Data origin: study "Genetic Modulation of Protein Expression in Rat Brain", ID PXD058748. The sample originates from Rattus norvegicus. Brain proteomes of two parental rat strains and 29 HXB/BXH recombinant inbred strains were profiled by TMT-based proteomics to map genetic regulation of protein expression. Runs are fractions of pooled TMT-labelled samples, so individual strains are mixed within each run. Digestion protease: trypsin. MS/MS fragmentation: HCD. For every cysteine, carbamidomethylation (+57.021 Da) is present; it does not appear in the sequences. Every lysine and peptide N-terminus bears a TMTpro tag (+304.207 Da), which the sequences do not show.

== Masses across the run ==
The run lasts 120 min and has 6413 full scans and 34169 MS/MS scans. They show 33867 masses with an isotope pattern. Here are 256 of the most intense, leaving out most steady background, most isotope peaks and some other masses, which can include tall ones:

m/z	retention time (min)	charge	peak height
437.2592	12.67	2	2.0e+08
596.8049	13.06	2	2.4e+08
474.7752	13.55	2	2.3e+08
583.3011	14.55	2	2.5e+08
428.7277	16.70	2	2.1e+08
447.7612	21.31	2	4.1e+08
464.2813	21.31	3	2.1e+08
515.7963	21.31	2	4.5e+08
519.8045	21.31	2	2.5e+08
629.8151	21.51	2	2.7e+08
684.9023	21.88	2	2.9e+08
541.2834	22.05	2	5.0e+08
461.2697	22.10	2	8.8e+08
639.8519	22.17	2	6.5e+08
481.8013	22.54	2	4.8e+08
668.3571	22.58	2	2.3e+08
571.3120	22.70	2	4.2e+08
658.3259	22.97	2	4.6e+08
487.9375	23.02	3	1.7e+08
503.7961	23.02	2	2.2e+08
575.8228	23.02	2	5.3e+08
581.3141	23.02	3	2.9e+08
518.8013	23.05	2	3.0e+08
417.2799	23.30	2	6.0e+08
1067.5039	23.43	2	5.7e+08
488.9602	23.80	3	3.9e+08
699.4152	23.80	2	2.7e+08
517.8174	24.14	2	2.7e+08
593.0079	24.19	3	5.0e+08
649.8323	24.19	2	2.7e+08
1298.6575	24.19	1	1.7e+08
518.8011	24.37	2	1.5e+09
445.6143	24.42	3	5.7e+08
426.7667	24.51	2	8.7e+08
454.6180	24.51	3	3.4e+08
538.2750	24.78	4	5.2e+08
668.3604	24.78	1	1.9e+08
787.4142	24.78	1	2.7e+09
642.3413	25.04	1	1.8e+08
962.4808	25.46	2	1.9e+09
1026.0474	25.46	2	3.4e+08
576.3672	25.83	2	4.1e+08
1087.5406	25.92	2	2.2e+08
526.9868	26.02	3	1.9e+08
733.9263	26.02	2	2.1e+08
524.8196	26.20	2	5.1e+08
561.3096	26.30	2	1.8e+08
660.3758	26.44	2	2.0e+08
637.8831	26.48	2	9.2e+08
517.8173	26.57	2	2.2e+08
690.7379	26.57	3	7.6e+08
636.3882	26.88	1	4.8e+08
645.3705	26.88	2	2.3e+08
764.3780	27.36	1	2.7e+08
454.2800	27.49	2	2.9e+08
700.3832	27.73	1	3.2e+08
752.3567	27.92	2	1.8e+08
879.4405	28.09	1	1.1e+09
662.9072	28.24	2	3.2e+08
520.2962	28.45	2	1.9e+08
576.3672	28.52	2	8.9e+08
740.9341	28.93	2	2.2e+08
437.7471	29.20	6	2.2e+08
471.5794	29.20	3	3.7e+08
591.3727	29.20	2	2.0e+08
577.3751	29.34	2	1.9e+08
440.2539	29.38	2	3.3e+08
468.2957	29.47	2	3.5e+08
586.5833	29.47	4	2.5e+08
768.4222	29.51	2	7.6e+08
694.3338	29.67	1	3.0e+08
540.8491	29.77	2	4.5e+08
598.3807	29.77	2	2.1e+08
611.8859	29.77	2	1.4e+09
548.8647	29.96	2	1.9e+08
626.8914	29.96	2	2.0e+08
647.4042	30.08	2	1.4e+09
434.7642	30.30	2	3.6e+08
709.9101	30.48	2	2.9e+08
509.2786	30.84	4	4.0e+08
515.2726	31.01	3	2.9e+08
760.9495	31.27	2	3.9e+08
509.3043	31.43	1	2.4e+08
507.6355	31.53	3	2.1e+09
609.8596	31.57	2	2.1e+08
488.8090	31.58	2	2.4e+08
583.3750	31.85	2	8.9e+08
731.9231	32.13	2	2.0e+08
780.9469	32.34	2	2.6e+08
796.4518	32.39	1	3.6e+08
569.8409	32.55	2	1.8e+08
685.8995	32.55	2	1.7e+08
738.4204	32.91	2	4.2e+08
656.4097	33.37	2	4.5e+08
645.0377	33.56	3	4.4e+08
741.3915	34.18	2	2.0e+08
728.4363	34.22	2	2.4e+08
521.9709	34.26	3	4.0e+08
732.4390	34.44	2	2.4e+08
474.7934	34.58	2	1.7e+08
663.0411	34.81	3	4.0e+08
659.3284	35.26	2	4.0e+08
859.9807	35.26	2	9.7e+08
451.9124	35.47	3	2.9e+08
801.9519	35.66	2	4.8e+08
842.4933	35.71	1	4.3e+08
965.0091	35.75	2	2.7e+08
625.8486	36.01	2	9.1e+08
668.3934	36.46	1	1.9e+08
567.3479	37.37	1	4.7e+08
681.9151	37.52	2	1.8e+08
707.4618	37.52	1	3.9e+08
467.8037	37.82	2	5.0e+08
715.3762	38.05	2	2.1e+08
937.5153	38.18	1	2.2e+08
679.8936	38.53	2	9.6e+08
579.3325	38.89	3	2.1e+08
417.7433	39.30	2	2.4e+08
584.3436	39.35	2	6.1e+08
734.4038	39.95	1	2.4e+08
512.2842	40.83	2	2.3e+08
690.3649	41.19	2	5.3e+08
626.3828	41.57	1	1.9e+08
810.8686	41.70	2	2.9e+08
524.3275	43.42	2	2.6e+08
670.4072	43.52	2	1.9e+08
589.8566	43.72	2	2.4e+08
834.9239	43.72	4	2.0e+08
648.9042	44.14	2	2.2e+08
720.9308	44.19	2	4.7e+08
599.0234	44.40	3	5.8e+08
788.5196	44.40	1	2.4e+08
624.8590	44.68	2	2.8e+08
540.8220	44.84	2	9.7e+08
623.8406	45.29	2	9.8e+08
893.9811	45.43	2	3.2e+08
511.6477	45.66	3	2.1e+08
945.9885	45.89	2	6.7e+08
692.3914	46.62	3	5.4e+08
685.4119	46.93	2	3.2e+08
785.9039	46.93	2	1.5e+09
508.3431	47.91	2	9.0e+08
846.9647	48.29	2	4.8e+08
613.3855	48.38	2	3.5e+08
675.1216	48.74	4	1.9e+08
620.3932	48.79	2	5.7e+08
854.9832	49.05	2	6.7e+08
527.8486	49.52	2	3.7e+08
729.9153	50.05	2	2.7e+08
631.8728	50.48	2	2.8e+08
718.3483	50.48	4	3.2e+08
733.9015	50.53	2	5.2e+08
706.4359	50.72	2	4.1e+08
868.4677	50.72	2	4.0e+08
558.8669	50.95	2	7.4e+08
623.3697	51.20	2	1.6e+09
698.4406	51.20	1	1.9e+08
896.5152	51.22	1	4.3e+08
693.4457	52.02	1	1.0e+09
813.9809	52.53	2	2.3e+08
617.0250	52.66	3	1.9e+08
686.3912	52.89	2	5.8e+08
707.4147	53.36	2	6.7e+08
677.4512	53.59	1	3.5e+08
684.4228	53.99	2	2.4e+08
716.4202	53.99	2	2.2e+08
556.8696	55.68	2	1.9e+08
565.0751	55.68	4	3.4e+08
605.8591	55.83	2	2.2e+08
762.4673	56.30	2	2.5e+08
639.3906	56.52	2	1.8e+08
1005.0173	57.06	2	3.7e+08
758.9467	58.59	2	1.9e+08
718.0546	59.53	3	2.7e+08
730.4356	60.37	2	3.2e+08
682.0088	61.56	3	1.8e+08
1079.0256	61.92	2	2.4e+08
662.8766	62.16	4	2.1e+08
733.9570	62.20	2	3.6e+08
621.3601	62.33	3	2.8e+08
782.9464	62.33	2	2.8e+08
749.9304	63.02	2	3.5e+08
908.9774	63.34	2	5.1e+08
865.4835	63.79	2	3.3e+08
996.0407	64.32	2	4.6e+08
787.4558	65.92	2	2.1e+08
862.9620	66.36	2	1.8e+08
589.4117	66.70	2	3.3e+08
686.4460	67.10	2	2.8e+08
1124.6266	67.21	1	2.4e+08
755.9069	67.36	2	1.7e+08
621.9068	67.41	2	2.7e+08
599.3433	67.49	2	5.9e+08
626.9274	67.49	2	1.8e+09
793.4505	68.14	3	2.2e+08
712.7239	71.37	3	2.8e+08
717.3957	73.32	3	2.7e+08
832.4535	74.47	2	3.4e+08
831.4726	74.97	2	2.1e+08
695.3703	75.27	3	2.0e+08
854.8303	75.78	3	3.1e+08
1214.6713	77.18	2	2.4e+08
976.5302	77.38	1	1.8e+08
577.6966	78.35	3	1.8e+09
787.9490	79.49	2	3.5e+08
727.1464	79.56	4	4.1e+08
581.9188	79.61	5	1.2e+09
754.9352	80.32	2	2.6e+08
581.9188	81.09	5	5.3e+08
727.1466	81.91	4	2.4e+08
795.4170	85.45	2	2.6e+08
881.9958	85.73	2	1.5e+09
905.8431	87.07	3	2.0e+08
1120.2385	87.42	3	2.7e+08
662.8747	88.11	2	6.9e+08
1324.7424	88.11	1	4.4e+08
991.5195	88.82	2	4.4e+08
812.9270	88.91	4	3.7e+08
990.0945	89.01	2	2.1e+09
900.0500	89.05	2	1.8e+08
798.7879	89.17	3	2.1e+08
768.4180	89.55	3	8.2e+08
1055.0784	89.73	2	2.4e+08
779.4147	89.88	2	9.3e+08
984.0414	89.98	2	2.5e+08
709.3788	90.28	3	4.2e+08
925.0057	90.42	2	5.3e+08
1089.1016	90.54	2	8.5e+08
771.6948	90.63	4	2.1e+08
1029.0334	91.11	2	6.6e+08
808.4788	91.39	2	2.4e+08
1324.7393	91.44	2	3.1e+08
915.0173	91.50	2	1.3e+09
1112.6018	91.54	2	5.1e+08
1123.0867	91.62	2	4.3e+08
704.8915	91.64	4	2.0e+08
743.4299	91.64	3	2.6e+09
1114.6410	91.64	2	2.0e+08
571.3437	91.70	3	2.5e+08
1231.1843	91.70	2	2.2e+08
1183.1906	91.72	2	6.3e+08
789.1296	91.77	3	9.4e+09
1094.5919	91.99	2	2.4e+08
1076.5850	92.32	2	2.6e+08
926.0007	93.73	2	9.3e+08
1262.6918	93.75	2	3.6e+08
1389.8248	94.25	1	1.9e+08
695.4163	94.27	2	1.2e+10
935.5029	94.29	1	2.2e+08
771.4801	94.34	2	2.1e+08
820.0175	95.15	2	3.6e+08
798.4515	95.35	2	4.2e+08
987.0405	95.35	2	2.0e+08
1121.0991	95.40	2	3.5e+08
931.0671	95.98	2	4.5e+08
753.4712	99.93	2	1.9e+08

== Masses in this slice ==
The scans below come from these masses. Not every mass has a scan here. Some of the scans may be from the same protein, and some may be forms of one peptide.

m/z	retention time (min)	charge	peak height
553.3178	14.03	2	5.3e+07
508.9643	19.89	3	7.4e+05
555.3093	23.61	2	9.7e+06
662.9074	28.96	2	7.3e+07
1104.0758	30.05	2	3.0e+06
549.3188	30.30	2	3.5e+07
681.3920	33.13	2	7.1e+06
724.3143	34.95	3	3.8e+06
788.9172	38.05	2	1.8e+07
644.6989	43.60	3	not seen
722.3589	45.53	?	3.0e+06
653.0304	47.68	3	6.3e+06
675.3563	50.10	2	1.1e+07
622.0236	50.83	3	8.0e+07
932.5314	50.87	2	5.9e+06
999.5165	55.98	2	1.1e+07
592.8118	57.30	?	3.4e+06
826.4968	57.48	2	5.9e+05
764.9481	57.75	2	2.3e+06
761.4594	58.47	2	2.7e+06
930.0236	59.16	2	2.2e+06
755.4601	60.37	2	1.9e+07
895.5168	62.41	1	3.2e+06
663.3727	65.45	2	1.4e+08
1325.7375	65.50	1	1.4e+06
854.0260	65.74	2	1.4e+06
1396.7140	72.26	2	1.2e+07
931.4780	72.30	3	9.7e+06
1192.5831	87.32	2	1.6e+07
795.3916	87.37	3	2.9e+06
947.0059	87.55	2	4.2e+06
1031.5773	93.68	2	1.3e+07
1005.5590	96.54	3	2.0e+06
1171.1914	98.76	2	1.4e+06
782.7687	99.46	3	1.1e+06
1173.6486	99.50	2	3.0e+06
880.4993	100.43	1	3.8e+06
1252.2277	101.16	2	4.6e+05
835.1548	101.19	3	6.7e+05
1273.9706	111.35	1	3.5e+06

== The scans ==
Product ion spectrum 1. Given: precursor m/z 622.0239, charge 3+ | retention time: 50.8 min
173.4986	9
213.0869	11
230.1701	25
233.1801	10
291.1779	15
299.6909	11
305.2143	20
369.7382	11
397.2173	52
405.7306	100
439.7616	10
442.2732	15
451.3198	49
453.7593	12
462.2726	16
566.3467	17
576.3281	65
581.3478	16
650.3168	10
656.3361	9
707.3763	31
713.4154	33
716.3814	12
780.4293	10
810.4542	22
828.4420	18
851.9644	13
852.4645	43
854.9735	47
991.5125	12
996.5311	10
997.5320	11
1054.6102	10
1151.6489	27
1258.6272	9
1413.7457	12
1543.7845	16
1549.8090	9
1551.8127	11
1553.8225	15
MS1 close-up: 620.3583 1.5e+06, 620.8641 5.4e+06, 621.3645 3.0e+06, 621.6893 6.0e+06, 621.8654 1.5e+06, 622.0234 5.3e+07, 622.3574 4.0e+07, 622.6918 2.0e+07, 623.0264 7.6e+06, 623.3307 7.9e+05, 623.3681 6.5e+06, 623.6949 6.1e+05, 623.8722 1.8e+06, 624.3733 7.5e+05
Sequence: HRPDLIDFDK (confidence 0.99)
Protein: Spectrin beta chain (Sptbn1, A6JQC5)
Labelled peaks: y1 (451.32), y2 (566.35), y3 (713.42), y4 (828.44), y6 (1054.61), b1 (442.27), b2++ (299.69), b4 (810.45), b4++ (405.73), b5++ (462.27), b7 (1151.65), b7++ (576.33), b9 (1413.75), b9++ (707.38), b2-NH3 (581.35), b2-NH3++ (291.18), b4-NH3++ (397.22), b5-NH3++ (453.76), int(PD) (213.09), cleaved tag (305.21)

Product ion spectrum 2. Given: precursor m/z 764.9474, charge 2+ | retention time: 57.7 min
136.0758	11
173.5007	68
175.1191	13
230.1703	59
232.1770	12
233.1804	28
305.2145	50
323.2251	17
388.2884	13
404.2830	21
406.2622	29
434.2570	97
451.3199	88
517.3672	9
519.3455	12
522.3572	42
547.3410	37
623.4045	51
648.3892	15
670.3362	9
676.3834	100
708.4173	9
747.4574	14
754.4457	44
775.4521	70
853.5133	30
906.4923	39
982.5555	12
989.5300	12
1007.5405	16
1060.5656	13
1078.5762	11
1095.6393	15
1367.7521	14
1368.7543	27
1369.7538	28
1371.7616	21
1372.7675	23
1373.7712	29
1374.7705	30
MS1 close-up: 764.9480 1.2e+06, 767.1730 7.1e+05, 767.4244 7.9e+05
Sequence: ELEVMTAK (confidence 0.99)
Protein: Nuclear mitotic apparatus protein 1 (Numa1, F1LW91)
Labelled peaks: y1 (451.32), y2 (522.36), y3 (623.40), y4 (754.45), y5 (853.51), y6 (982.56), y7 (1095.64), b1 (434.26), b2 (547.34), b3 (676.38), b4 (775.45), b5 (906.49), b6 (1007.54), b7 (1078.58), b6-H2O (989.53), b7-H2O (1060.57), a1 (406.26), a2 (519.35), a3 (648.39), a4 (747.46), cleaved tag (305.21)

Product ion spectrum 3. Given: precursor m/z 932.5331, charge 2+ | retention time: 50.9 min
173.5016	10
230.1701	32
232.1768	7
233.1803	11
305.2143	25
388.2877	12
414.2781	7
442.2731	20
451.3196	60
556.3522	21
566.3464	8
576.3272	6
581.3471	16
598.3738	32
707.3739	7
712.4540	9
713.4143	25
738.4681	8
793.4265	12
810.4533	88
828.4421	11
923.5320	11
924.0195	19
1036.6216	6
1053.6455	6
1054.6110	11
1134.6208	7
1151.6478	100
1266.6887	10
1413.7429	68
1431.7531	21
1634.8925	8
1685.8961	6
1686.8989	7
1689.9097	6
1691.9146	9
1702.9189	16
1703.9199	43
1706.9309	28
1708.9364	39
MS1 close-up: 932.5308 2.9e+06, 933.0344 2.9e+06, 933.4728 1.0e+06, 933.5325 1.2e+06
The same neutral mass as scan 1, at another charge and at about the same time. Shared peaks include scan 1's b7++, b9, b9++, y1, y2, y3, y4 and y6.
Sequence: HRPDLIDFDK (confidence 0.99)
Protein: Spectrin beta chain (Sptbn1, A6JQC5)
Labelled peaks: y1 (451.32), y2 (566.35), y3 (713.41), y4 (828.44), y6 (1054.61), y8 (1266.69), b1 (442.27), b2 (598.37), b4 (810.45), b5 (923.53), b6 (1036.62), b7 (1151.65), b7++ (576.33), b9 (1413.74), b9++ (707.37), b2-NH3 (581.35), b4-NH3 (793.43), b7-NH3 (1134.62), a1 (414.28), precursor-NH3++ (924.02), cleaved tag (305.21)

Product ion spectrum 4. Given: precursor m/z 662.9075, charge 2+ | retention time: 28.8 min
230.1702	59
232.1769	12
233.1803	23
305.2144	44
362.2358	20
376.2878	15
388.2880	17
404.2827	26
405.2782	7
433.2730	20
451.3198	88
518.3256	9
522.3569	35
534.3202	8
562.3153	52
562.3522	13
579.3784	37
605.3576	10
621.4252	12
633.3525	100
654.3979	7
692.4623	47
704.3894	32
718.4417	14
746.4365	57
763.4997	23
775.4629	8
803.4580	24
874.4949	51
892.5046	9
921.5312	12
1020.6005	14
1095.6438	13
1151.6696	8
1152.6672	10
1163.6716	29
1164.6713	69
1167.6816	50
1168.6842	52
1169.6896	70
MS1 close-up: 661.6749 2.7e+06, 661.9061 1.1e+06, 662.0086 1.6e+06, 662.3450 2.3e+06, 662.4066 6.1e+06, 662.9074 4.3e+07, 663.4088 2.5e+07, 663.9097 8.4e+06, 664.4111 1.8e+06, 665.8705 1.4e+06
Sequence: GAEALQK (confidence 0.99)
Protein: Plasma membrane calcium-transporting ATPase 3 (Atp2b3, Q64568)
Labelled peaks: y1 (451.32), y2 (579.38), y3 (692.46), y4 (763.50), b1 (362.24), b2 (433.27), b3 (562.32), b4 (633.35), b5 (746.44), b6 (874.49), y2-NH3 (562.35), a2 (405.28), a3 (534.32), a4 (605.36), a5 (718.44), precursor-NH3++ (654.40), cleaved tag (305.21)

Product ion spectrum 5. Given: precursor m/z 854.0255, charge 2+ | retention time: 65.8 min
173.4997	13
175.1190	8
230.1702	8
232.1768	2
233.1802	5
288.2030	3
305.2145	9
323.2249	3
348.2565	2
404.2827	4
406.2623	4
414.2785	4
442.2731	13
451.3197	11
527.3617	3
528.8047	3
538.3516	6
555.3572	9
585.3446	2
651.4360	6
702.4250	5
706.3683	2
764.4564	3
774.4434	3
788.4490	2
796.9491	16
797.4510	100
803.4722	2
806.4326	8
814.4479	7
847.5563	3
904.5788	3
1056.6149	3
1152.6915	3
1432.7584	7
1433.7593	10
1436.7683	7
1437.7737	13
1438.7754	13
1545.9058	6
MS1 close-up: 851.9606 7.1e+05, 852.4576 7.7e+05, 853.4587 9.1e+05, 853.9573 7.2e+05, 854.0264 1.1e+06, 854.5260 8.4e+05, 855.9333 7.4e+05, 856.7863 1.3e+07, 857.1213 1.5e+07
Sequence: HLFTGPVLSK (confidence 0.99)
Protein: Fumarylacetoacetase (Fah, P25093)
Labelled peaks: y1 (451.32), y2 (538.35), y3 (651.44), y5 (847.56), y6 (904.58), y8 (1152.69), b1 (442.27), b2 (555.36), b3 (702.43), b4 (803.47), b7 (1056.61), a1 (414.28), a2 (527.36), cleaved tag (305.21)

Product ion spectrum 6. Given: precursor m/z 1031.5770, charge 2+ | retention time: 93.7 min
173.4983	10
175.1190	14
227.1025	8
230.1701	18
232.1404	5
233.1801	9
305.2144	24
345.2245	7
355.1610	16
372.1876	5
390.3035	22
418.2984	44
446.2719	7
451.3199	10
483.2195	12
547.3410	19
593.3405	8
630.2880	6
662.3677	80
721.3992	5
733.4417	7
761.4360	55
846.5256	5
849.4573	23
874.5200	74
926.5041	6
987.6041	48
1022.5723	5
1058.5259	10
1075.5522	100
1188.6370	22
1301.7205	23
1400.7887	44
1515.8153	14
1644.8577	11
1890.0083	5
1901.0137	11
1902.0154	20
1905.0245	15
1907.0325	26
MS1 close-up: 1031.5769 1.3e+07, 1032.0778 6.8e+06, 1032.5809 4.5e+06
Sequence: LEDVLIPEQQFTLGR (confidence 0.99)
Protein: Tyrosine-protein kinase receptor TYRO3 (Tyro3, P55146)
Labelled peaks: y1 (175.12), y2 (232.14), y3 (345.22), y4 (446.27), y5 (593.34), y6 (721.40), y7 (849.46), y9 (1075.55), y10 (1188.64), y11 (1301.72), y12 (1400.79), y13 (1515.82), y14 (1644.86), b1 (418.30), b2 (547.34), b3 (662.37), b4 (761.44), b5 (874.52), b6 (987.60), y9-NH3 (1058.53), a1 (390.30), a4 (733.44), a5 (846.53), precursor-H2O++ (1022.57), int(PE) (227.10), int(PEQ) (355.16), int(PEQQ) (483.22), int(PEQQF) (630.29), cleaved tag (305.21)

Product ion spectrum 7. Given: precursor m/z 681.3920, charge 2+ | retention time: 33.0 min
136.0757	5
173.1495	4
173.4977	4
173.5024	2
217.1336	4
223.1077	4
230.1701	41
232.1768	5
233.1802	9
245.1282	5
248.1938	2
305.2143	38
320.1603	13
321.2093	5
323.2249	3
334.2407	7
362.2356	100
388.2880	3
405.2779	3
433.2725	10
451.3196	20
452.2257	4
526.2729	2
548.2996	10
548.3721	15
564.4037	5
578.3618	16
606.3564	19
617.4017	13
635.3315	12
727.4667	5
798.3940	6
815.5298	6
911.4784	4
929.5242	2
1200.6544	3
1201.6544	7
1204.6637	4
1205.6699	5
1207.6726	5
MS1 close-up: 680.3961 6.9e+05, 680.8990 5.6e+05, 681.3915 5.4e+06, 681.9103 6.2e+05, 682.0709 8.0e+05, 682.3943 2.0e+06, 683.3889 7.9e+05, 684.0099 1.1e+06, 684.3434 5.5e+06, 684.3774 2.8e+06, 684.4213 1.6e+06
Sequence: AGSM(+15.99)MLK (confidence 0.15) or AGSMM(+15.99)LK (confidence 0.15) or none of these (confidence 0.70)
Protein: RCG24063 (rCG_24063, A6JST9), if the peptide is right
Labelled peaks (top candidate): y1 (451.32), y2 (564.40), y5 (929.52), b2 (433.27), b5 (798.39), b6 (911.48), a2 (405.28), cleaved tag (305.21)

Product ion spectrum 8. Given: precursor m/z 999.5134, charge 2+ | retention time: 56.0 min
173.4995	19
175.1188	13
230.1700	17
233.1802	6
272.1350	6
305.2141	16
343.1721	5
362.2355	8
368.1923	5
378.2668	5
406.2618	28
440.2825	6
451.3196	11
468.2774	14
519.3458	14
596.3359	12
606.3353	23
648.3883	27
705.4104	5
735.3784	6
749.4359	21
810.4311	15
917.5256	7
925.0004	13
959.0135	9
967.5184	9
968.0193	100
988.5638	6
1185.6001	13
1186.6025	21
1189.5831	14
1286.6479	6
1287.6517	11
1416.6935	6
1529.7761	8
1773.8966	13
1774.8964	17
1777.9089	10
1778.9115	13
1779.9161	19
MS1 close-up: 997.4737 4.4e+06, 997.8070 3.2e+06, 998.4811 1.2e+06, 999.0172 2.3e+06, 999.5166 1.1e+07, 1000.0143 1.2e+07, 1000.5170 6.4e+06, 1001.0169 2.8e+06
Sequence: TLETPAAQM(+15.99)EGFLNR (confidence 0.99)
Protein: Spectrin beta chain (Sptbn1, A6JQC5)
Labelled peaks: y1 (175.12), y5 (606.34), y6 (735.38), b1 (406.26), b2 (519.35), b3 (648.39), b4 (749.44), b6 (917.53), b7 (988.56), y2-NH3 (272.14), y11-CH4SO (1185.60), y12-CH4SO (1286.65), a1 (378.27), precursor-CH4SO++ (967.52), int(PAAQ) (368.19), cleaved tag (305.21)

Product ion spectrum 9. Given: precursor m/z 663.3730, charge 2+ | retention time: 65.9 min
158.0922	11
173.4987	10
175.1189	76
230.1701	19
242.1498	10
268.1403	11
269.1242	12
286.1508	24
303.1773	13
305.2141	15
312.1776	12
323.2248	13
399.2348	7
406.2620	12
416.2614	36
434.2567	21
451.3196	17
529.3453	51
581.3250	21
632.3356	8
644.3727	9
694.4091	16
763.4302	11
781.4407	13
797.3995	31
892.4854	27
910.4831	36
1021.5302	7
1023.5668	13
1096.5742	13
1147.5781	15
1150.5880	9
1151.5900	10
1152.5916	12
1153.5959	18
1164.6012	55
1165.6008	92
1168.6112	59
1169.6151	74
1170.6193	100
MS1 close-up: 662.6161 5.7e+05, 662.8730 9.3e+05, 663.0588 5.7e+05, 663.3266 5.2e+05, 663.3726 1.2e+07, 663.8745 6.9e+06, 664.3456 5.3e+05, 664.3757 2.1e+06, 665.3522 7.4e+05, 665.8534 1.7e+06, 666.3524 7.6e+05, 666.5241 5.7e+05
Sequence: EFLSELQR (confidence 0.99)
Protein: Septin (Septin8, A0A0G2K7G7)
Labelled peaks: y1 (175.12), y2 (303.18), y3 (416.26), y5 (632.34), y7 (892.49), b1 (434.26), b2 (581.33), b3 (694.41), b4 (781.44), b5 (910.48), b6 (1023.57), y1-NH3 (158.09), y2-NH3 (286.15), y3-NH3 (399.23), b4-H2O (763.43), a1 (406.26), cleaved tag (305.21)

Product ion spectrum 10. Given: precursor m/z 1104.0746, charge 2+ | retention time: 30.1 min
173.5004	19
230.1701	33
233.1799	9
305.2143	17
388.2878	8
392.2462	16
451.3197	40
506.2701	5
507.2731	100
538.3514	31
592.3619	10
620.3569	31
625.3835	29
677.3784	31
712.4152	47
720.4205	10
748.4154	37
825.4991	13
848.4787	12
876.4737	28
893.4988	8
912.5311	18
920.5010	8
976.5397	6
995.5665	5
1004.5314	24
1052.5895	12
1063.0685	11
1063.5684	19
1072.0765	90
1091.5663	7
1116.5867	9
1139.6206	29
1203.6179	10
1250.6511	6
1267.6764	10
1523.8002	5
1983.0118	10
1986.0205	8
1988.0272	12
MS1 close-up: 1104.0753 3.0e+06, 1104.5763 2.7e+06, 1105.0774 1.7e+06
Sequence: SDIGAQQSGM(+15.99)SLSSSK (confidence 0.99)
Protein: Septin (Septin8, A0A0G2K7G7)
Labelled peaks: y1 (451.32), y2 (538.35), y3 (625.38), y4 (712.42), y5 (825.50), y6 (912.53), y8 (1116.59), y9 (1203.62), b1 (392.25), b2 (507.27), b3 (620.36), b4 (677.38), b5 (748.42), b6 (876.47), b7 (1004.53), b8 (1091.57), y7-CH4SO (995.57), y8-CH4SO (1052.59), y9-CH4SO (1139.62), y10-CH4SO (1267.68), y13-CH4SO (1523.80), a3 (592.36), a5 (720.42), a6 (848.48), a7 (976.54), a8 (1063.57), precursor-CH4SO++ (1072.08), cleaved tag (305.21)

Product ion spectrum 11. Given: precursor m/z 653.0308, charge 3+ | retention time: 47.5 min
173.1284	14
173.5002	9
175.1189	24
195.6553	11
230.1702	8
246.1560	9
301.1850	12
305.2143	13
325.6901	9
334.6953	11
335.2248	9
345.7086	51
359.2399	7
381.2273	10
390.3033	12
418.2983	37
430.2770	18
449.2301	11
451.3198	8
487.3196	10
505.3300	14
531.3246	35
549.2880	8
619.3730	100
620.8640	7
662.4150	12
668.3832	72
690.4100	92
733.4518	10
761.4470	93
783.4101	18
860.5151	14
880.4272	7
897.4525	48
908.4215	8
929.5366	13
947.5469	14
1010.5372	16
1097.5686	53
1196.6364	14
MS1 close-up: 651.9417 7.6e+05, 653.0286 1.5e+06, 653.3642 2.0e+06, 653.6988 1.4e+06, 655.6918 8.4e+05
Sequence: ISNAAVSINDHTALAR (confidence 0.99)
Protein: Trifunctional purine biosynthetic protein adenosine-3 (Gart, A6JLG8)
Labelled peaks: y1 (175.12), y2 (246.16), y3 (359.24), y4 (430.28), y5 (531.32), y6 (668.38), y6++ (334.70), y7 (783.41), y8 (897.45), y8++ (449.23), y9 (1010.54), y10 (1097.57), y10++ (549.29), y11 (1196.64), b1 (418.30), b2 (505.33), b3 (619.37), b4 (690.41), b5 (761.45), b6 (860.52), b7 (947.55), y6-H2O++ (325.69), y8-NH3 (880.43), b2-H2O (487.32), b7-H2O (929.54), a1 (390.30), a4 (662.42), a5 (733.45), cleaved tag (305.21)

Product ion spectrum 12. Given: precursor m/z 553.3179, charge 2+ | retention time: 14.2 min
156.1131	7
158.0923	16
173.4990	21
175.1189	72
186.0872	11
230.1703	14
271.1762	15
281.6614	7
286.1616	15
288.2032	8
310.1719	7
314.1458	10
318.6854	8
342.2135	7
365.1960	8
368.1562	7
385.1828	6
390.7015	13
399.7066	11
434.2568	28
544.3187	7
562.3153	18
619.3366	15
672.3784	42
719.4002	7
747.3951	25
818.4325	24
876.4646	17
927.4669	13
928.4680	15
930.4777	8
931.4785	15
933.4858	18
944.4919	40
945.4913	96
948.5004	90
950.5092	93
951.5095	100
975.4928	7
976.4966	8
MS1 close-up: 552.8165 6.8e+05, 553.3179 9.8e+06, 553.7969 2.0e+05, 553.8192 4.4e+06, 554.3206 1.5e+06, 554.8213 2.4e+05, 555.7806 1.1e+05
Sequence: EQGQALR (confidence 0.99)
Protein: Excitatory amino acid transporter 1 (Slc1a3, P24942)
Labelled peaks: y1 (175.12), y2 (288.20), y5 (544.32), y6 (672.38), b1 (434.26), b2 (562.32), b3 (619.34), b4 (747.40), b5 (818.43), y1-NH3 (158.09), y2-NH3 (271.18), y3-NH3 (342.21), a4 (719.40), int(QGQ) (314.15), int(QGQA) (385.18)

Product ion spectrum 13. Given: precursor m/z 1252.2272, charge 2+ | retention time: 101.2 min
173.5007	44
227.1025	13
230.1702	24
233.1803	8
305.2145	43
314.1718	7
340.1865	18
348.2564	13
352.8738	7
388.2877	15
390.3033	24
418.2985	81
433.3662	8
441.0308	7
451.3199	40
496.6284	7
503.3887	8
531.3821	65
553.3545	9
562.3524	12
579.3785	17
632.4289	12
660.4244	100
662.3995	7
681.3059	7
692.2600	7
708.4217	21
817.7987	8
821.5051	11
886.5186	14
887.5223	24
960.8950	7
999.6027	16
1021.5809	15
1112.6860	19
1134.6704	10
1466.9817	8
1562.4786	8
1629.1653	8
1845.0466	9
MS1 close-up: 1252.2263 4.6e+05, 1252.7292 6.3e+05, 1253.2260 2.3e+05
Sequence: LLEPELLQEIAEIEQK (confidence 0.99)
Protein: E3 ubiquitin-protein ligase (Dtx3l, D3Z8X6)
Labelled peaks: y1 (451.32), y2 (579.38), y3 (708.42), y4 (821.51), y6 (1021.58), y7 (1134.67), b1 (418.30), b2 (531.38), b3 (660.42), b5 (886.52), b6 (999.60), b7 (1112.69), y2-NH3 (562.35), a1 (390.30), a2 (503.39), a3 (632.43), int(EP) (227.10), int(EIA) (314.17), int(LEP) (340.19), cleaved tag (305.21)

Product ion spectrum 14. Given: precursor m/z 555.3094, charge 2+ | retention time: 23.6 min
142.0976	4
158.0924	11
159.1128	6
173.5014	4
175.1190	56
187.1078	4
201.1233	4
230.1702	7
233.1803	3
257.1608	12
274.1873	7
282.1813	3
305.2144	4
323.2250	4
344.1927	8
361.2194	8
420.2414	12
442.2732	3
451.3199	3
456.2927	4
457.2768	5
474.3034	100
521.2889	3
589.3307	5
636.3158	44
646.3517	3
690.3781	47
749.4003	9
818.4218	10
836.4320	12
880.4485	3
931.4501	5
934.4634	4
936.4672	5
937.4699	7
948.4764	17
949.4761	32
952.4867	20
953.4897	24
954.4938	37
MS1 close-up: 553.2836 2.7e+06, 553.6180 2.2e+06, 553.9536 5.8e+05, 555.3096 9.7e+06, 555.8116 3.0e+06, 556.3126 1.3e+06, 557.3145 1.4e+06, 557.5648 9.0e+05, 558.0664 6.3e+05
Sequence: DTDLSVR (confidence 0.99)
Protein: Mitoguardin 1 (Miga1, A0A0G2K2T2)
Labelled peaks: y1 (175.12), y2 (274.19), y3 (361.22), y4 (474.30), y5 (589.33), y6 (690.38), b1 (420.24), b2 (521.29), b3 (636.32), b4 (749.40), b5 (836.43), y1-NH3 (158.09), y2-NH3 (257.16), y3-NH3 (344.19), y4-H2O (456.29), y4-NH3 (457.28), b5-H2O (818.42), int(SV-CO) (159.11), int(SV) (187.11), int(LS) (201.12), cleaved tag (305.21)

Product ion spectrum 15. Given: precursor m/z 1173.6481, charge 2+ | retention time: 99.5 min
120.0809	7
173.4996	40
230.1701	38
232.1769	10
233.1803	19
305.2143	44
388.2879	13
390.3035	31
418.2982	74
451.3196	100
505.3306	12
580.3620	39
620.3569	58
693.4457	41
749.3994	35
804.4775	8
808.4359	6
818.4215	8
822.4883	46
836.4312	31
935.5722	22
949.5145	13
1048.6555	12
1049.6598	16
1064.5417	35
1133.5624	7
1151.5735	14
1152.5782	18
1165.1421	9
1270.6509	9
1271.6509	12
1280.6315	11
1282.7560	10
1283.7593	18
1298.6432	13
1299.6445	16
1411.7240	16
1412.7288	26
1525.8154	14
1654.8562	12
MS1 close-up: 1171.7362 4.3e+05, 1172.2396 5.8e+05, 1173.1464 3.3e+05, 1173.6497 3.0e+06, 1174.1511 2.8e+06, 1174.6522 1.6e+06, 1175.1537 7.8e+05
Sequence: LSDESLDSFLIELEK (confidence 0.99)
Protein: Fam91a1 protein (Fam91a1, B2RYP3)
Labelled peaks: y1 (451.32), y2 (580.36), y3 (693.45), y4 (822.49), y5 (935.57), y6 (1048.66), y8 (1282.76), b1 (418.30), b2 (505.33), b3 (620.36), b4 (749.40), b5 (836.43), b6 (949.51), b7 (1064.54), b8 (1151.57), b9 (1298.64), b10 (1411.72), y4-H2O (804.48), b5-H2O (818.42), b8-H2O (1133.56), b9-H2O (1280.63), a1 (390.30), a5 (808.44), a9 (1270.65), precursor-NH3++ (1165.14), imm(F) (120.08), cleaved tag (305.21), b8 isotope (1152.58), a9 isotope (1271.65), b9 isotope (1299.64), b10 isotope (1412.73)

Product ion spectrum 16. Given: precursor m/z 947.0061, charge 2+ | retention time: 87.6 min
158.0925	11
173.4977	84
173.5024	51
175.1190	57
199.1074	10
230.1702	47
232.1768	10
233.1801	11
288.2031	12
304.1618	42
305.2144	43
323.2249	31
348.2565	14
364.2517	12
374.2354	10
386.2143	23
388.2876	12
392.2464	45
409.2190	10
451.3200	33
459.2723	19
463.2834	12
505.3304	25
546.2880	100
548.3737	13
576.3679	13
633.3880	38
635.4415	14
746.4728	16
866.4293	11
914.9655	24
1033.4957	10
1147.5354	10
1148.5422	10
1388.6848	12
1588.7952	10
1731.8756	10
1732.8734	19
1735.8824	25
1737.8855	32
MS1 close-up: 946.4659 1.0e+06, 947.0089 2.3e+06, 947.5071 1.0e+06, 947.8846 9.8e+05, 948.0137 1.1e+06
Sequence: SLQLNGMALDLEER (confidence 0.99)
Protein: Contactin associated protein family member 4 (Cntnap4, A0ABK0L7V6)
Labelled peaks: y1 (175.12), y2 (304.16), y4 (546.29), y9 (1033.50), y10 (1147.54), y12 (1388.68), b1 (392.25), b2 (505.33), b3 (633.39), b4 (746.47), y1-NH3 (158.09), a1 (364.25), cleaved tag (305.21), y10 isotope (1148.54)

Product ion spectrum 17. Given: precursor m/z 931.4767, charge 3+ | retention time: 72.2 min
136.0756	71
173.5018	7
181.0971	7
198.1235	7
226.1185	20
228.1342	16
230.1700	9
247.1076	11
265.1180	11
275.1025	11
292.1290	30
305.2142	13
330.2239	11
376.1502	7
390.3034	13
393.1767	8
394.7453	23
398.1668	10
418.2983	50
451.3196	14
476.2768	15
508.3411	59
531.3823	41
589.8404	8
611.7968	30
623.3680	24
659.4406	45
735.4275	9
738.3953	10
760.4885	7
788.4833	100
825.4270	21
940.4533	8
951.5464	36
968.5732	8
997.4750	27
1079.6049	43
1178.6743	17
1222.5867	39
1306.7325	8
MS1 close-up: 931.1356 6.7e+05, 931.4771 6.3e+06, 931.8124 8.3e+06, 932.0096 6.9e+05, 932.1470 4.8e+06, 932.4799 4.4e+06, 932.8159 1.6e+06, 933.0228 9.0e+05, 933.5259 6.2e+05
Sequence: ILQEYQVQYTPQGDSDDGK (confidence 0.99)
Protein: Glutaminase kidney isoform, mitochondrial (Gls, P13264)
Labelled peaks: y1 (451.32), y2 (508.34), y3 (623.37), y4 (738.40), y5 (825.43), y6 (940.45), y7 (997.48), y9 (1222.59), y9++ (611.80), b1 (418.30), b2 (531.38), b3 (659.44), b4 (788.48), b5 (951.55), b6 (1079.60), b7 (1178.67), b8 (1306.73), a1 (390.30), a4 (760.49), int(PQ-CO) (198.12), int(PQ) (226.12), int(QV) (228.13), int(YT-H2O) (247.11), int(YT) (265.12), int(YQ) (292.13), int(QYT) (393.18), int(PQGD) (398.17), imm(Y) (136.08), cleaved tag (305.21)

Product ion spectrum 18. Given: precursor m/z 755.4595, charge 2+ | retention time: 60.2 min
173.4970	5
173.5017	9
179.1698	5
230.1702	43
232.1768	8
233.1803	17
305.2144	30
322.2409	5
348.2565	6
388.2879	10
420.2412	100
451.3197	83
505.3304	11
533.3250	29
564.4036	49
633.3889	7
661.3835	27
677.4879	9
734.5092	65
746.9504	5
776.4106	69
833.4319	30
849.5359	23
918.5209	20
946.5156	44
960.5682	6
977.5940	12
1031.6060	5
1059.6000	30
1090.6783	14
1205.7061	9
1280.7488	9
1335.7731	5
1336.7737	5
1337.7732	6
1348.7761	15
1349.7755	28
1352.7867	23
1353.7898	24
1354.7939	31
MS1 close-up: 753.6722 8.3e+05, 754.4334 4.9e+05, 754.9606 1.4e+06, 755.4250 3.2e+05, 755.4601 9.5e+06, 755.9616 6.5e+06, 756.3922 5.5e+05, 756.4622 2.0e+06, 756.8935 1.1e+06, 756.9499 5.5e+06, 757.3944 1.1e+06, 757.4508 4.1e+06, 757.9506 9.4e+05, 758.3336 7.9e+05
Sequence: DIQDGLLK (confidence 0.99)
Protein: Serine/threonine-protein kinase mTOR (Mtor, P42346)
Labelled peaks: y1 (451.32), y2 (564.40), y3 (677.49), y4 (734.51), y5 (849.54), y6 (977.59), y7 (1090.68), b1 (420.24), b2 (533.33), b3 (661.38), b4 (776.41), b5 (833.43), b6 (946.52), b7 (1059.60), y6-NH3 (960.57), a2 (505.33), a3 (633.39), a6 (918.52), a7 (1031.61), precursor-NH3++ (746.95), cleaved tag (305.21)

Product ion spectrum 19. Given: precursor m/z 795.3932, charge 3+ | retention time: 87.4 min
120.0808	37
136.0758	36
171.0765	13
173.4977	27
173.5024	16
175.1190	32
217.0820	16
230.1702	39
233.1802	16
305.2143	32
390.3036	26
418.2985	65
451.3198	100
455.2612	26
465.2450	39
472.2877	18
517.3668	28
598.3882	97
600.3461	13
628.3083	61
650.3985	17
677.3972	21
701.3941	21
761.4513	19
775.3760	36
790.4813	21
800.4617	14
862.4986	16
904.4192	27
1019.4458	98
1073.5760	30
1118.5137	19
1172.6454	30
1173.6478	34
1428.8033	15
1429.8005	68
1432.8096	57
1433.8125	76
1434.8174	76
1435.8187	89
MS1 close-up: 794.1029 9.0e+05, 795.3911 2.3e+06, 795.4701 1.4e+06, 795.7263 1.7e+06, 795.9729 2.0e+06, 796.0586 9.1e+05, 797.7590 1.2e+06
Sequence: CYFEDVTSTDTYFK (confidence 0.99)
Protein: Synaptic vesicle glycoprotein 2B (Sv2b, Q63564)
Labelled peaks: y1 (451.32), y2 (598.39), y3 (761.45), y4 (862.50), b1 (465.25), b2 (628.31), b3 (775.38), b4 (904.42), b5 (1019.45), b6 (1118.51), imm(F) (120.08), imm(Y) (136.08), cleaved tag (305.21)
Likely also present: LVCLVTGAPSIR, 2+, precursor 795.47. Ions: y1 (175.12), y4 (472.29), b2 (517.37), y6 (600.35), b3 (677.40), y7 (701.39), b4 (790.48), y8 (800.46), y10 (1073.58), y11 (1172.65)

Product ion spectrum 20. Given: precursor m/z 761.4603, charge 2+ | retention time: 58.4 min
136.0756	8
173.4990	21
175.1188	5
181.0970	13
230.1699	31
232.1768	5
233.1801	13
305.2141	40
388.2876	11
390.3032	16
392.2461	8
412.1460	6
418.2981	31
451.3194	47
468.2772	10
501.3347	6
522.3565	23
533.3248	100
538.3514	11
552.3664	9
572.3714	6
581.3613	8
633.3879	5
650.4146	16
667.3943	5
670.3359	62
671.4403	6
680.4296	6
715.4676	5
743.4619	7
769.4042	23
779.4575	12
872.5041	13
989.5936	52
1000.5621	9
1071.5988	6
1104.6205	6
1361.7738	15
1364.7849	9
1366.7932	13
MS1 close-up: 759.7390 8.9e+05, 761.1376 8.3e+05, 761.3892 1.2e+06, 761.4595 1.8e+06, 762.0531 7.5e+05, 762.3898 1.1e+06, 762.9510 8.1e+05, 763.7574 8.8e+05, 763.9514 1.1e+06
Sequence: LDPLEQAK (confidence 0.99)
Protein: Nuclear nucleic acid-binding protein C1D (C1d, A0ABK0LQL4)
Labelled peaks: y1 (451.32), y2 (522.36), y3 (650.41), y4 (779.46), y6 (989.59), y7 (1104.62), b1 (418.30), b2 (533.32), b4 (743.46), b5 (872.50), b6 (1000.56), b7 (1071.60), y3-NH3 (633.39), a1 (390.30), a4 (715.47), cleaved tag (305.21)

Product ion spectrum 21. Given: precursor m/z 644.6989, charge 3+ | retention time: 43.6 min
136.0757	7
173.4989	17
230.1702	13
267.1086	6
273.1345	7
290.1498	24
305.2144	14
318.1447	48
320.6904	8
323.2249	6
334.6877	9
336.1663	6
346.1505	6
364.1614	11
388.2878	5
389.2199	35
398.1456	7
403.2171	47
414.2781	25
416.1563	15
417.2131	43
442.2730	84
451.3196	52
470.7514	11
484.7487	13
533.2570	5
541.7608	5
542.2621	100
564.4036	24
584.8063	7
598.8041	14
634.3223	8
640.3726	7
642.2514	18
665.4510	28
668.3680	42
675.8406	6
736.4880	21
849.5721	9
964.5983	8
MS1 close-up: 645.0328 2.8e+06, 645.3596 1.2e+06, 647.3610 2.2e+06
Sequence: HPEHYDLATLK (confidence 0.99)
Protein: General transcription factor II-I (Gtf2i, Q5U2Y1)
Labelled peaks: y1 (451.32), y2 (564.40), y3 (665.45), y4 (736.49), y5 (849.57), y6 (964.60), b1 (442.27), b3 (668.37), b3++ (334.69), b4++ (403.22), b5++ (484.75), b6++ (542.26), b7++ (598.80), b8++ (634.32), b6-H2O++ (533.26), b9-H2O++ (675.84), a1 (414.28), a3 (640.37), int(EH) (267.11), int(PEH-H2O) (346.15), int(PEH) (364.16), int(HYD) (416.16), int(PEHYD) (642.25), imm(Y) (136.08), cleaved tag (305.21)

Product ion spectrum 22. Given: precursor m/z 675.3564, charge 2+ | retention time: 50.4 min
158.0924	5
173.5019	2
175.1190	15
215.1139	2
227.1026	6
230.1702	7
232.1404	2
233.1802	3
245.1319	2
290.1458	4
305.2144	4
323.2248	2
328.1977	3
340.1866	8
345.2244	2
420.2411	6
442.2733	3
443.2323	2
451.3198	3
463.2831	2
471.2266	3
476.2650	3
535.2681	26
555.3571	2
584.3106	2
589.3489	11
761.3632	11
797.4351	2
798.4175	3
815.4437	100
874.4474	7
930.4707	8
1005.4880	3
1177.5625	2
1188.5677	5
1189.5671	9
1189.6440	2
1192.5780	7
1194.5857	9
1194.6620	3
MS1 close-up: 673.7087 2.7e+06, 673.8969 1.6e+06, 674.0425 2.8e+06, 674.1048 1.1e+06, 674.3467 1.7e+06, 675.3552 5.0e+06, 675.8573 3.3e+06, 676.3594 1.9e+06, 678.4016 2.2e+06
Sequence: DDPELMLGR (confidence 0.99)
Protein: Serine/threonine-protein kinase mTOR (Mtor, P42346)
Labelled peaks: y1 (175.12), y2 (232.14), y3 (345.22), y4 (476.27), y5 (589.35), y7 (815.44), y8 (930.47), b1 (420.24), b2 (535.27), b4 (761.36), b5 (874.45), b6 (1005.49), y1-NH3 (158.09), y2-NH3 (215.11), y3-NH3 (328.20), y7-H2O (797.44), y7-NH3 (798.42), int(PE) (227.10), int(LM) (245.13), int(PEL) (340.19), int(PELM) (471.23), int(PELML) (584.31), cleaved tag (305.21)

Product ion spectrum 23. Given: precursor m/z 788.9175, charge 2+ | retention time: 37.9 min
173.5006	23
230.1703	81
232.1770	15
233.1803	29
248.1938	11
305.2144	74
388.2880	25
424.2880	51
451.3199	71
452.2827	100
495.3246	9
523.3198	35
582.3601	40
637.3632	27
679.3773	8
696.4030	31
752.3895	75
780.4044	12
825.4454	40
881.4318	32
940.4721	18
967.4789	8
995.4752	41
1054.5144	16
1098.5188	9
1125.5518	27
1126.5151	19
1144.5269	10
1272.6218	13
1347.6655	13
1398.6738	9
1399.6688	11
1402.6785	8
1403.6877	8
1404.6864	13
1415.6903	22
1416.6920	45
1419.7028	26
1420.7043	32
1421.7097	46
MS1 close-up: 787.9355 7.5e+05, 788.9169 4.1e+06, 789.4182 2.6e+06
Sequence: FANDENMK (confidence 0.99)
Protein: Lysophosphatidylserine lipase ABHD12 (Abhd12, Q6AYT7)
Labelled peaks: y1 (451.32), y2 (582.36), y3 (696.40), y4 (825.45), y5 (940.47), y6 (1054.51), y7 (1125.55), b1 (452.28), b2 (523.32), b3 (637.36), b4 (752.39), b5 (881.43), b6 (995.48), b7 (1126.52), y3-NH3 (679.38), a1 (424.29), a2 (495.32), a6 (967.48), a7 (1098.52), precursor-NH3++ (780.40), cleaved tag (305.21)

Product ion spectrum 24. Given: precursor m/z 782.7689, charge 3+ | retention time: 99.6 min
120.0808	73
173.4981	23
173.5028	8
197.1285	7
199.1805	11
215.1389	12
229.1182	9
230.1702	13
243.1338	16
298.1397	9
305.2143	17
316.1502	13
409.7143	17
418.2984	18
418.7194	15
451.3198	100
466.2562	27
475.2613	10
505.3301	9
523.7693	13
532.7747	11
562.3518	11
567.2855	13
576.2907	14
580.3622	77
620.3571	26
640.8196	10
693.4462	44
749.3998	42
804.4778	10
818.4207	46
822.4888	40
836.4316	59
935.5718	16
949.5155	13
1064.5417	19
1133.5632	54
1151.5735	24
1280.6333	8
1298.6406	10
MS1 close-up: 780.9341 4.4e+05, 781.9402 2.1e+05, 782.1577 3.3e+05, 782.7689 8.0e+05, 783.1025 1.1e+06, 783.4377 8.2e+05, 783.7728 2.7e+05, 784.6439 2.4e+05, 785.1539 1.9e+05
Same neutral mass as scan 15, in a different charge state and at about the same time. Recurring here: scan 15's b7, b8, b9, y1, y2, y3, y4 and y5.
Sequence: LSDESLDSFLIELEK (confidence 0.99)
Protein: Fam91a1 protein (Fam91a1, B2RYP3)
Labelled peaks: y1 (451.32), y2 (580.36), y3 (693.45), y4 (822.49), y5 (935.57), b1 (418.30), b2 (505.33), b3 (620.36), b4 (749.40), b5 (836.43), b6 (949.52), b7 (1064.54), b8 (1151.57), b9 (1298.64), y2-H2O (562.35), y4-H2O (804.48), b5-H2O (818.42), b8-H2O (1133.56), b9-H2O (1280.63), int(IE-CO) (215.14), int(LD) (229.12), int(IE) (243.13), int(SLD-H2O) (298.14), int(SLD) (316.15), imm(F) (120.08), cleaved tag (305.21)

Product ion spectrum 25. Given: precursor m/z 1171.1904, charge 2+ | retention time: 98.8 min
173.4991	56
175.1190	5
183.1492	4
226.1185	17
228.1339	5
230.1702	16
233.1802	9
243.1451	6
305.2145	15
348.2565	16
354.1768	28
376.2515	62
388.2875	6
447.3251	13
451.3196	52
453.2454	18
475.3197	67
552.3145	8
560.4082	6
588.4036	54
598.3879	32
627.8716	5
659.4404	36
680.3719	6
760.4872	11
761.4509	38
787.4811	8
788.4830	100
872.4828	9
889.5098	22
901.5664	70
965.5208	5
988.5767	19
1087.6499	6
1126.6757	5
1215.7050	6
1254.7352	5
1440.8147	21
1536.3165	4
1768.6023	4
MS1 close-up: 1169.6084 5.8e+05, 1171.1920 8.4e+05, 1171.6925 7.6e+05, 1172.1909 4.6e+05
Sequence: AVLAELPQQVVQYFK (confidence 0.99)
Protein: Copine-2 (Cpne2, F1M1L9)
Labelled peaks: y1 (451.32), y2 (598.39), y3 (761.45), y4 (889.51), y5 (988.58), y6 (1087.65), y7 (1215.71), y9 (1440.81), b1 (376.25), b2 (475.32), b3 (588.40), b4 (659.44), b5 (788.48), b6 (901.57), b8 (1126.68), b9 (1254.74), y4-NH3 (872.48), a1 (348.26), a2 (447.33), a3 (560.41), a5 (760.49), int(PQ) (226.12), int(QV) (228.13), int(PQQ) (354.18), int(PQQV) (453.25), int(PQQVV) (552.31), int(PQQVVQ) (680.37), cleaved tag (305.21)

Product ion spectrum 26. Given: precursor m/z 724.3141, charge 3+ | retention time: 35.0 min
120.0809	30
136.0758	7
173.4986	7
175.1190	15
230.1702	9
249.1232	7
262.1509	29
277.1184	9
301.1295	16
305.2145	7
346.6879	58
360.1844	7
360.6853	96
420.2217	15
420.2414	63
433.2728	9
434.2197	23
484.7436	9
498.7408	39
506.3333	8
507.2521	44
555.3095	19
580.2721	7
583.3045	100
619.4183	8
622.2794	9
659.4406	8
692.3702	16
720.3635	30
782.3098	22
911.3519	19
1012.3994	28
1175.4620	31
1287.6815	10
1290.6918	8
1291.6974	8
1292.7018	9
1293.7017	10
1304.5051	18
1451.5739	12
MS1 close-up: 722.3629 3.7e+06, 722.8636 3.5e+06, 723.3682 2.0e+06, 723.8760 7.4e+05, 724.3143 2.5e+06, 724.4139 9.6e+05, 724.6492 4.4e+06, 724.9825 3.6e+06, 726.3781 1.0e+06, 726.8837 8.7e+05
Sequence: DYHFEYTECDSTGSR (confidence 0.99)
Protein: Similar to RIKEN cDNA 9330182L06 (Predicted), isoform CRA_a (Elapor2, A6K224)
Labelled peaks: y1 (175.12), y2 (262.15), y4 (420.22), y5 (507.25), y6 (622.28), y7 (782.31), y8 (911.35), y9 (1012.40), y10 (1175.46), y11 (1304.51), y12 (1451.57), b1 (420.24), b2 (583.30), b3 (720.36), b3++ (360.69), b4++ (434.22), b5++ (498.74), b6++ (580.27), a2 (555.31), a3 (692.37), int(FE-CO) (249.12), int(FE) (277.12), int(YH) (301.13), imm(F) (120.08), imm(Y) (136.08), cleaved tag (305.21)

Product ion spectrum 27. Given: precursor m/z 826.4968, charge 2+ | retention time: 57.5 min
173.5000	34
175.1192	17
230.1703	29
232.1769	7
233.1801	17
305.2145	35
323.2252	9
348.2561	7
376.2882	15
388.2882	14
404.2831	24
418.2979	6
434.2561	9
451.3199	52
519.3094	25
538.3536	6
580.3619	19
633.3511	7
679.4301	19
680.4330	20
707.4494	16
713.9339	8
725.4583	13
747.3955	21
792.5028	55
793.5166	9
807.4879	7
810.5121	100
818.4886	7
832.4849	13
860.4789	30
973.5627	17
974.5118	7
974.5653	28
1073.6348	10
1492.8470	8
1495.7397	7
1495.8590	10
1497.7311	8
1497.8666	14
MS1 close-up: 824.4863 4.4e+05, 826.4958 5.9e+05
Sequence: VDNNLIVEK (confidence 0.99)
Protein: Cyclin-dependent kinase 13 (Cdk13, A0A8I6AEX0)
Labelled peaks: y1 (451.32), y2 (580.36), y3 (679.43), b1 (404.28), b2 (519.31), b3 (633.35), b4 (747.40), b5 (860.48), b6 (973.56), a1 (376.29), a5 (832.48), cleaved tag (305.21)

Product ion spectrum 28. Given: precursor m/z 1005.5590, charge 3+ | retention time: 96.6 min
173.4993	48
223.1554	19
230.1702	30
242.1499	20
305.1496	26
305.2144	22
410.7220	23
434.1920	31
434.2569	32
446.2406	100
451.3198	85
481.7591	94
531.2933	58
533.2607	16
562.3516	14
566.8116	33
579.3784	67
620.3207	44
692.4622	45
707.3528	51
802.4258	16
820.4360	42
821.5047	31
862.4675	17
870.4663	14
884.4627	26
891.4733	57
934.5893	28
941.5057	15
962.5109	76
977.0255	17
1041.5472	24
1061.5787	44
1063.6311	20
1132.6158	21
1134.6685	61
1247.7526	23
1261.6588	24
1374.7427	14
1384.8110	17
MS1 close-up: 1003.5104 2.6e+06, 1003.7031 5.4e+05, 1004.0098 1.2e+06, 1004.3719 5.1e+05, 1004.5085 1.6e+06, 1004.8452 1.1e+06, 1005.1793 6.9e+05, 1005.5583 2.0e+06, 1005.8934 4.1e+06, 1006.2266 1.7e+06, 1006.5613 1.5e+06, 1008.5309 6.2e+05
Sequence: EADSIAAVAELQQHIAELEIQK (confidence 0.99)
Protein: Ecotropic viral integration site 5 (Evi5, A0A8I5ZM01)
Labelled peaks: y1 (451.32), y2 (579.38), y3 (692.46), y4 (821.50), y5 (934.59), y6 (1063.63), y7 (1134.67), y8 (1247.75), y9 (1384.81), b1 (434.26), b3 (620.32), b4 (707.35), b5 (820.44), b6 (891.47), b7 (962.51), b8 (1061.58), b9 (1132.62), b10 (1261.66), b11 (1374.74), b14++ (884.46), y2-NH3 (562.35), b5-H2O (802.43), int(LQ) (242.15), cleaved tag (305.21)

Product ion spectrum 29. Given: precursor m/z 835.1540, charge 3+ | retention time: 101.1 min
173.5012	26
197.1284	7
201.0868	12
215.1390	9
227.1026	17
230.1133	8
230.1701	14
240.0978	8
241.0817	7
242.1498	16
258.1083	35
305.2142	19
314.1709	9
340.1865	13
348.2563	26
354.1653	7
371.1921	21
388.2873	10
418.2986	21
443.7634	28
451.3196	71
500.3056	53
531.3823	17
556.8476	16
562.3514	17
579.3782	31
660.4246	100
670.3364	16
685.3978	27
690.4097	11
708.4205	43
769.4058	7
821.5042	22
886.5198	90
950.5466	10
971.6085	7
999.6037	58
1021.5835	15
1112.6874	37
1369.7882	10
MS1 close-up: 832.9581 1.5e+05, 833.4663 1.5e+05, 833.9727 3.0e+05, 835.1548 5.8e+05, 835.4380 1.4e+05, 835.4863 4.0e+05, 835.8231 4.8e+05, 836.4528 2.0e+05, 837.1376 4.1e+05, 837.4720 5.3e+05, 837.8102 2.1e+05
The same neutral mass as scan 13, at another charge and at about the same time. Recurring here: scan 13's b5, b6, b7, y1, y2, y3, y4 and y6.
Sequence: LLEPELLQEIAEIEQK (confidence 0.99)
Protein: E3 ubiquitin-protein ligase (Dtx3l, D3Z8X6)
Labelled peaks: y1 (451.32), y2 (579.38), y3 (708.42), y4 (821.50), y5 (950.55), y6 (1021.58), b1 (418.30), b2 (531.38), b3 (660.42), b5 (886.52), b6 (999.60), b7 (1112.69), b9 (1369.79), y2-NH3 (562.35), y3-H2O (690.41), a6 (971.61), int(AE) (201.09), int(EP) (227.10), int(QE-CO) (230.11), int(QE-H2O) (240.10), int(LQ) (242.15), int(QE) (258.11), int(EIA) (314.17), int(LEP) (340.19), int(LQE) (371.19), cleaved tag (305.21)

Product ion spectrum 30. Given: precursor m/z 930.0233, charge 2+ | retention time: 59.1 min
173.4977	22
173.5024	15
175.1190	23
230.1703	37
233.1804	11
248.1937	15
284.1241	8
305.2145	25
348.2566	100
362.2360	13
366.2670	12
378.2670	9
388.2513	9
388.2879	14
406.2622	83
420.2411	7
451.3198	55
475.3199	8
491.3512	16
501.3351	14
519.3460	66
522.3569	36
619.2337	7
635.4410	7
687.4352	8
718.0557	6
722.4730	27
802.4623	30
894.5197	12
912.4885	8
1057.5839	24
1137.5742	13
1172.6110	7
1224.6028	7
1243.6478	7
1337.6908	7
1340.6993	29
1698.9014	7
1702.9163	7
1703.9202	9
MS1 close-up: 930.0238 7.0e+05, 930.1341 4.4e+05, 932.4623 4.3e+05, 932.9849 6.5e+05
Sequence: TLPADYGDSLAK (confidence 0.99)
Protein: Upstream-binding protein 1 (Ubp1, A0A8I6GFC7)
Labelled peaks: y1 (451.32), y2 (522.36), y3 (635.44), y4 (722.47), y6 (894.52), y7 (1057.58), y8 (1172.61), y9 (1243.65), y10 (1340.70), b1 (406.26), b2 (519.35), b4 (687.44), b5 (802.46), b8 (1137.57), b9 (1224.60), b10 (1337.69), b2-H2O (501.34), a1 (378.27), a2 (491.35), int(PAD) (284.12), int(PADYGD) (619.23), cleaved tag (305.21)

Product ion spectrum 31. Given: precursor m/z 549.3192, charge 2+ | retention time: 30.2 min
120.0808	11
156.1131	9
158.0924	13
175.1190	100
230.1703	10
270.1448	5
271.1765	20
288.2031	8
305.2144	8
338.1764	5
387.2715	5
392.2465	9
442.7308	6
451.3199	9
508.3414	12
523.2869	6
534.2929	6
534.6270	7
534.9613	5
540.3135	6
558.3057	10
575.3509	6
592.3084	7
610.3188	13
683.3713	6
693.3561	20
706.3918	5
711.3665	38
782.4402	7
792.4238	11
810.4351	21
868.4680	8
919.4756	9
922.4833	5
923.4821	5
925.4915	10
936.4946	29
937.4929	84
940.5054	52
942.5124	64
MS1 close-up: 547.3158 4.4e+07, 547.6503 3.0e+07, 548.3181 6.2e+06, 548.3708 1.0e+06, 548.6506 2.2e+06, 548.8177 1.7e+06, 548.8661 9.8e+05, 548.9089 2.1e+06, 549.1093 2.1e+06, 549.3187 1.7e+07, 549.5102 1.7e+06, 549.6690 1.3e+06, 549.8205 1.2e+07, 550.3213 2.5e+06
Sequence: SMSTVIR (confidence 0.99)
Protein: Plasma membrane calcium-transporting ATPase 3 (Atp2b3, Q64568) (or a close relative)
Labelled peaks: y1 (175.12), y2 (288.20), y3 (387.27), y5 (575.35), y6 (706.39), b1 (392.25), b2 (523.29), b3 (610.32), b4 (711.37), b5 (810.44), y1-NH3 (158.09), y2-NH3 (271.18), b3-H2O (592.31), b4-H2O (693.36), b5-H2O (792.42), a4 (683.37), a5 (782.44), precursor-H2O++ (540.31), cleaved tag (305.21)

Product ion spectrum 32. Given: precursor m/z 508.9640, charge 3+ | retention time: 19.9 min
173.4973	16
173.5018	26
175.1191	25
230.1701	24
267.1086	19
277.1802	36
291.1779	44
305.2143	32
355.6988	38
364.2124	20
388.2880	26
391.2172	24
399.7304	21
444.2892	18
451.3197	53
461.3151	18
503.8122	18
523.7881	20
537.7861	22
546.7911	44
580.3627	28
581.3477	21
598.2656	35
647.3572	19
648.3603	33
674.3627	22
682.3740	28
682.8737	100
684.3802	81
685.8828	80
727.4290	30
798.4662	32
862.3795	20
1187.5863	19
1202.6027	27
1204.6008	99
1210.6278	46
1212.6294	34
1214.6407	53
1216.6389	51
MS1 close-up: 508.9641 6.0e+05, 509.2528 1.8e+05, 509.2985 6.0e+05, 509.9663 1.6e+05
Sequence: RHEAFEK (confidence 0.99)
Protein: Spectrin beta chain (Sptbn1, A6JQC5)
Labelled peaks: y1 (451.32), y2 (580.36), b1 (461.32), b3++ (364.21), b4++ (399.73), b6++ (537.79), y6-H2O++ (523.79), b2-NH3 (581.35), b2-NH3++ (291.18), b3-NH3++ (355.70), b4-NH3++ (391.22), cleaved tag (305.21)

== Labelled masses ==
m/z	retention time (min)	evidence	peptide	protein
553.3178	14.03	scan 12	EQGQALR	Slc1a3
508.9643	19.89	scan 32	RHEAFEK	Sptbn1
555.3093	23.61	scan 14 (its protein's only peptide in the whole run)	DTDLSVR	Miga1 (rests on one peptide)
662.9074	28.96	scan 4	GAEALQK	Atp2b3
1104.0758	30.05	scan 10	SDIGAQQSGM(+15.99)SLSSSK	Septin8
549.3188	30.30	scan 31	SMSTVIR	Atp2b3 (or a close relative)
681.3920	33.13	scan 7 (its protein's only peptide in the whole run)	AGSM(+15.99)MLK (only a guess)	RCG24063 (A6JST9), if the peptide is right (rests on one peptide)
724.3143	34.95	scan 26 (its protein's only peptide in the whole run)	DYHFEYTECDSTGSR	Elapor2 (rests on one peptide)
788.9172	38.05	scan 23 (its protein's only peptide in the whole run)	FANDENMK	Abhd12 (rests on one peptide)
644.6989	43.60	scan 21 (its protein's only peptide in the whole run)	HPEHYDLATLK	Gtf2i (rests on one peptide)
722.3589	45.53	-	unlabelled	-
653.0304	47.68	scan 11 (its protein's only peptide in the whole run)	ISNAAVSINDHTALAR	Gart (rests on one peptide)
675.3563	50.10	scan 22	DDPELMLGR	Mtor
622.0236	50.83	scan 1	HRPDLIDFDK	Sptbn1
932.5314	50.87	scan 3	HRPDLIDFDK	Sptbn1
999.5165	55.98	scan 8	TLETPAAQM(+15.99)EGFLNR	Sptbn1
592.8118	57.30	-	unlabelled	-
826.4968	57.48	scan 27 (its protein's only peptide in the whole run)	VDNNLIVEK	Cdk13 (rests on one peptide)
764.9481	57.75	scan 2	ELEVMTAK	Numa1
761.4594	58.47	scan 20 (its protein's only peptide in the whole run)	LDPLEQAK	C1d (rests on one peptide)
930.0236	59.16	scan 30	TLPADYGDSLAK	Ubp1
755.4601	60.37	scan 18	DIQDGLLK	Mtor
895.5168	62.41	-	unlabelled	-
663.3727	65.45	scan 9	EFLSELQR	Septin8
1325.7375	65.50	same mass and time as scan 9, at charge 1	EFLSELQR	Septin8
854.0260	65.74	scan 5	HLFTGPVLSK	Fah
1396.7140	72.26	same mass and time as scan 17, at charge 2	ILQEYQVQYTPQGDSDDGK	Gls
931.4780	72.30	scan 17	ILQEYQVQYTPQGDSDDGK	Gls
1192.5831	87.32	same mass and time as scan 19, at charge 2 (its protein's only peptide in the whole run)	CYFEDVTSTDTYFK	Sv2b (rests on one peptide)
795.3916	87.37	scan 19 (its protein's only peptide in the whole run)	CYFEDVTSTDTYFK	Sv2b (rests on one peptide)
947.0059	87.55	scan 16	SLQLNGMALDLEER	Cntnap4
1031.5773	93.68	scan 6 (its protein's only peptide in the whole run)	LEDVLIPEQQFTLGR	Tyro3 (rests on one peptide)
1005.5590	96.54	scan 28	EADSIAAVAELQQHIAELEIQK	Evi5
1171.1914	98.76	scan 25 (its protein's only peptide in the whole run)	AVLAELPQQVVQYFK	Cpne2 (rests on one peptide)
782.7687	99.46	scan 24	LSDESLDSFLIELEK	Fam91a1
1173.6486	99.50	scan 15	LSDESLDSFLIELEK	Fam91a1
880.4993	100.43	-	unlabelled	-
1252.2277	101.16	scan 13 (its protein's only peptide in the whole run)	LLEPELLQEIAEIEQK	Dtx3l (rests on one peptide)
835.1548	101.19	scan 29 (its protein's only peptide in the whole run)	LLEPELLQEIAEIEQK	Dtx3l (rests on one peptide)
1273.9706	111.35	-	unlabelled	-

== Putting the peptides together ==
- Scans 1, 3, 8 and 32: 3 peptides of Spectrin beta chain (Sptbn1, A6JQC5). These scans cover residues 215-224, 2058-2064 and 2191-2205 of its 2363 residues.
- Scans 4 and 31: 2 peptides of Plasma membrane calcium-transporting ATPase 3 (Atp2b3, Q64568). These scans cover residues 42-48 and 582-588 of its 1258 residues. 1 of the peptides could also come from a close relative.
- Scans 9 and 10: 2 peptides of Septin (Septin8, A0A0G2K7G7). These scans cover residues 332-339 and 431-446 of its 483 residues.
- Scans 18 and 22: 2 peptides of Serine/threonine-protein kinase mTOR (Mtor, P42346). These scans cover residues 534-541 and 1472-1480 of its 2549 residues.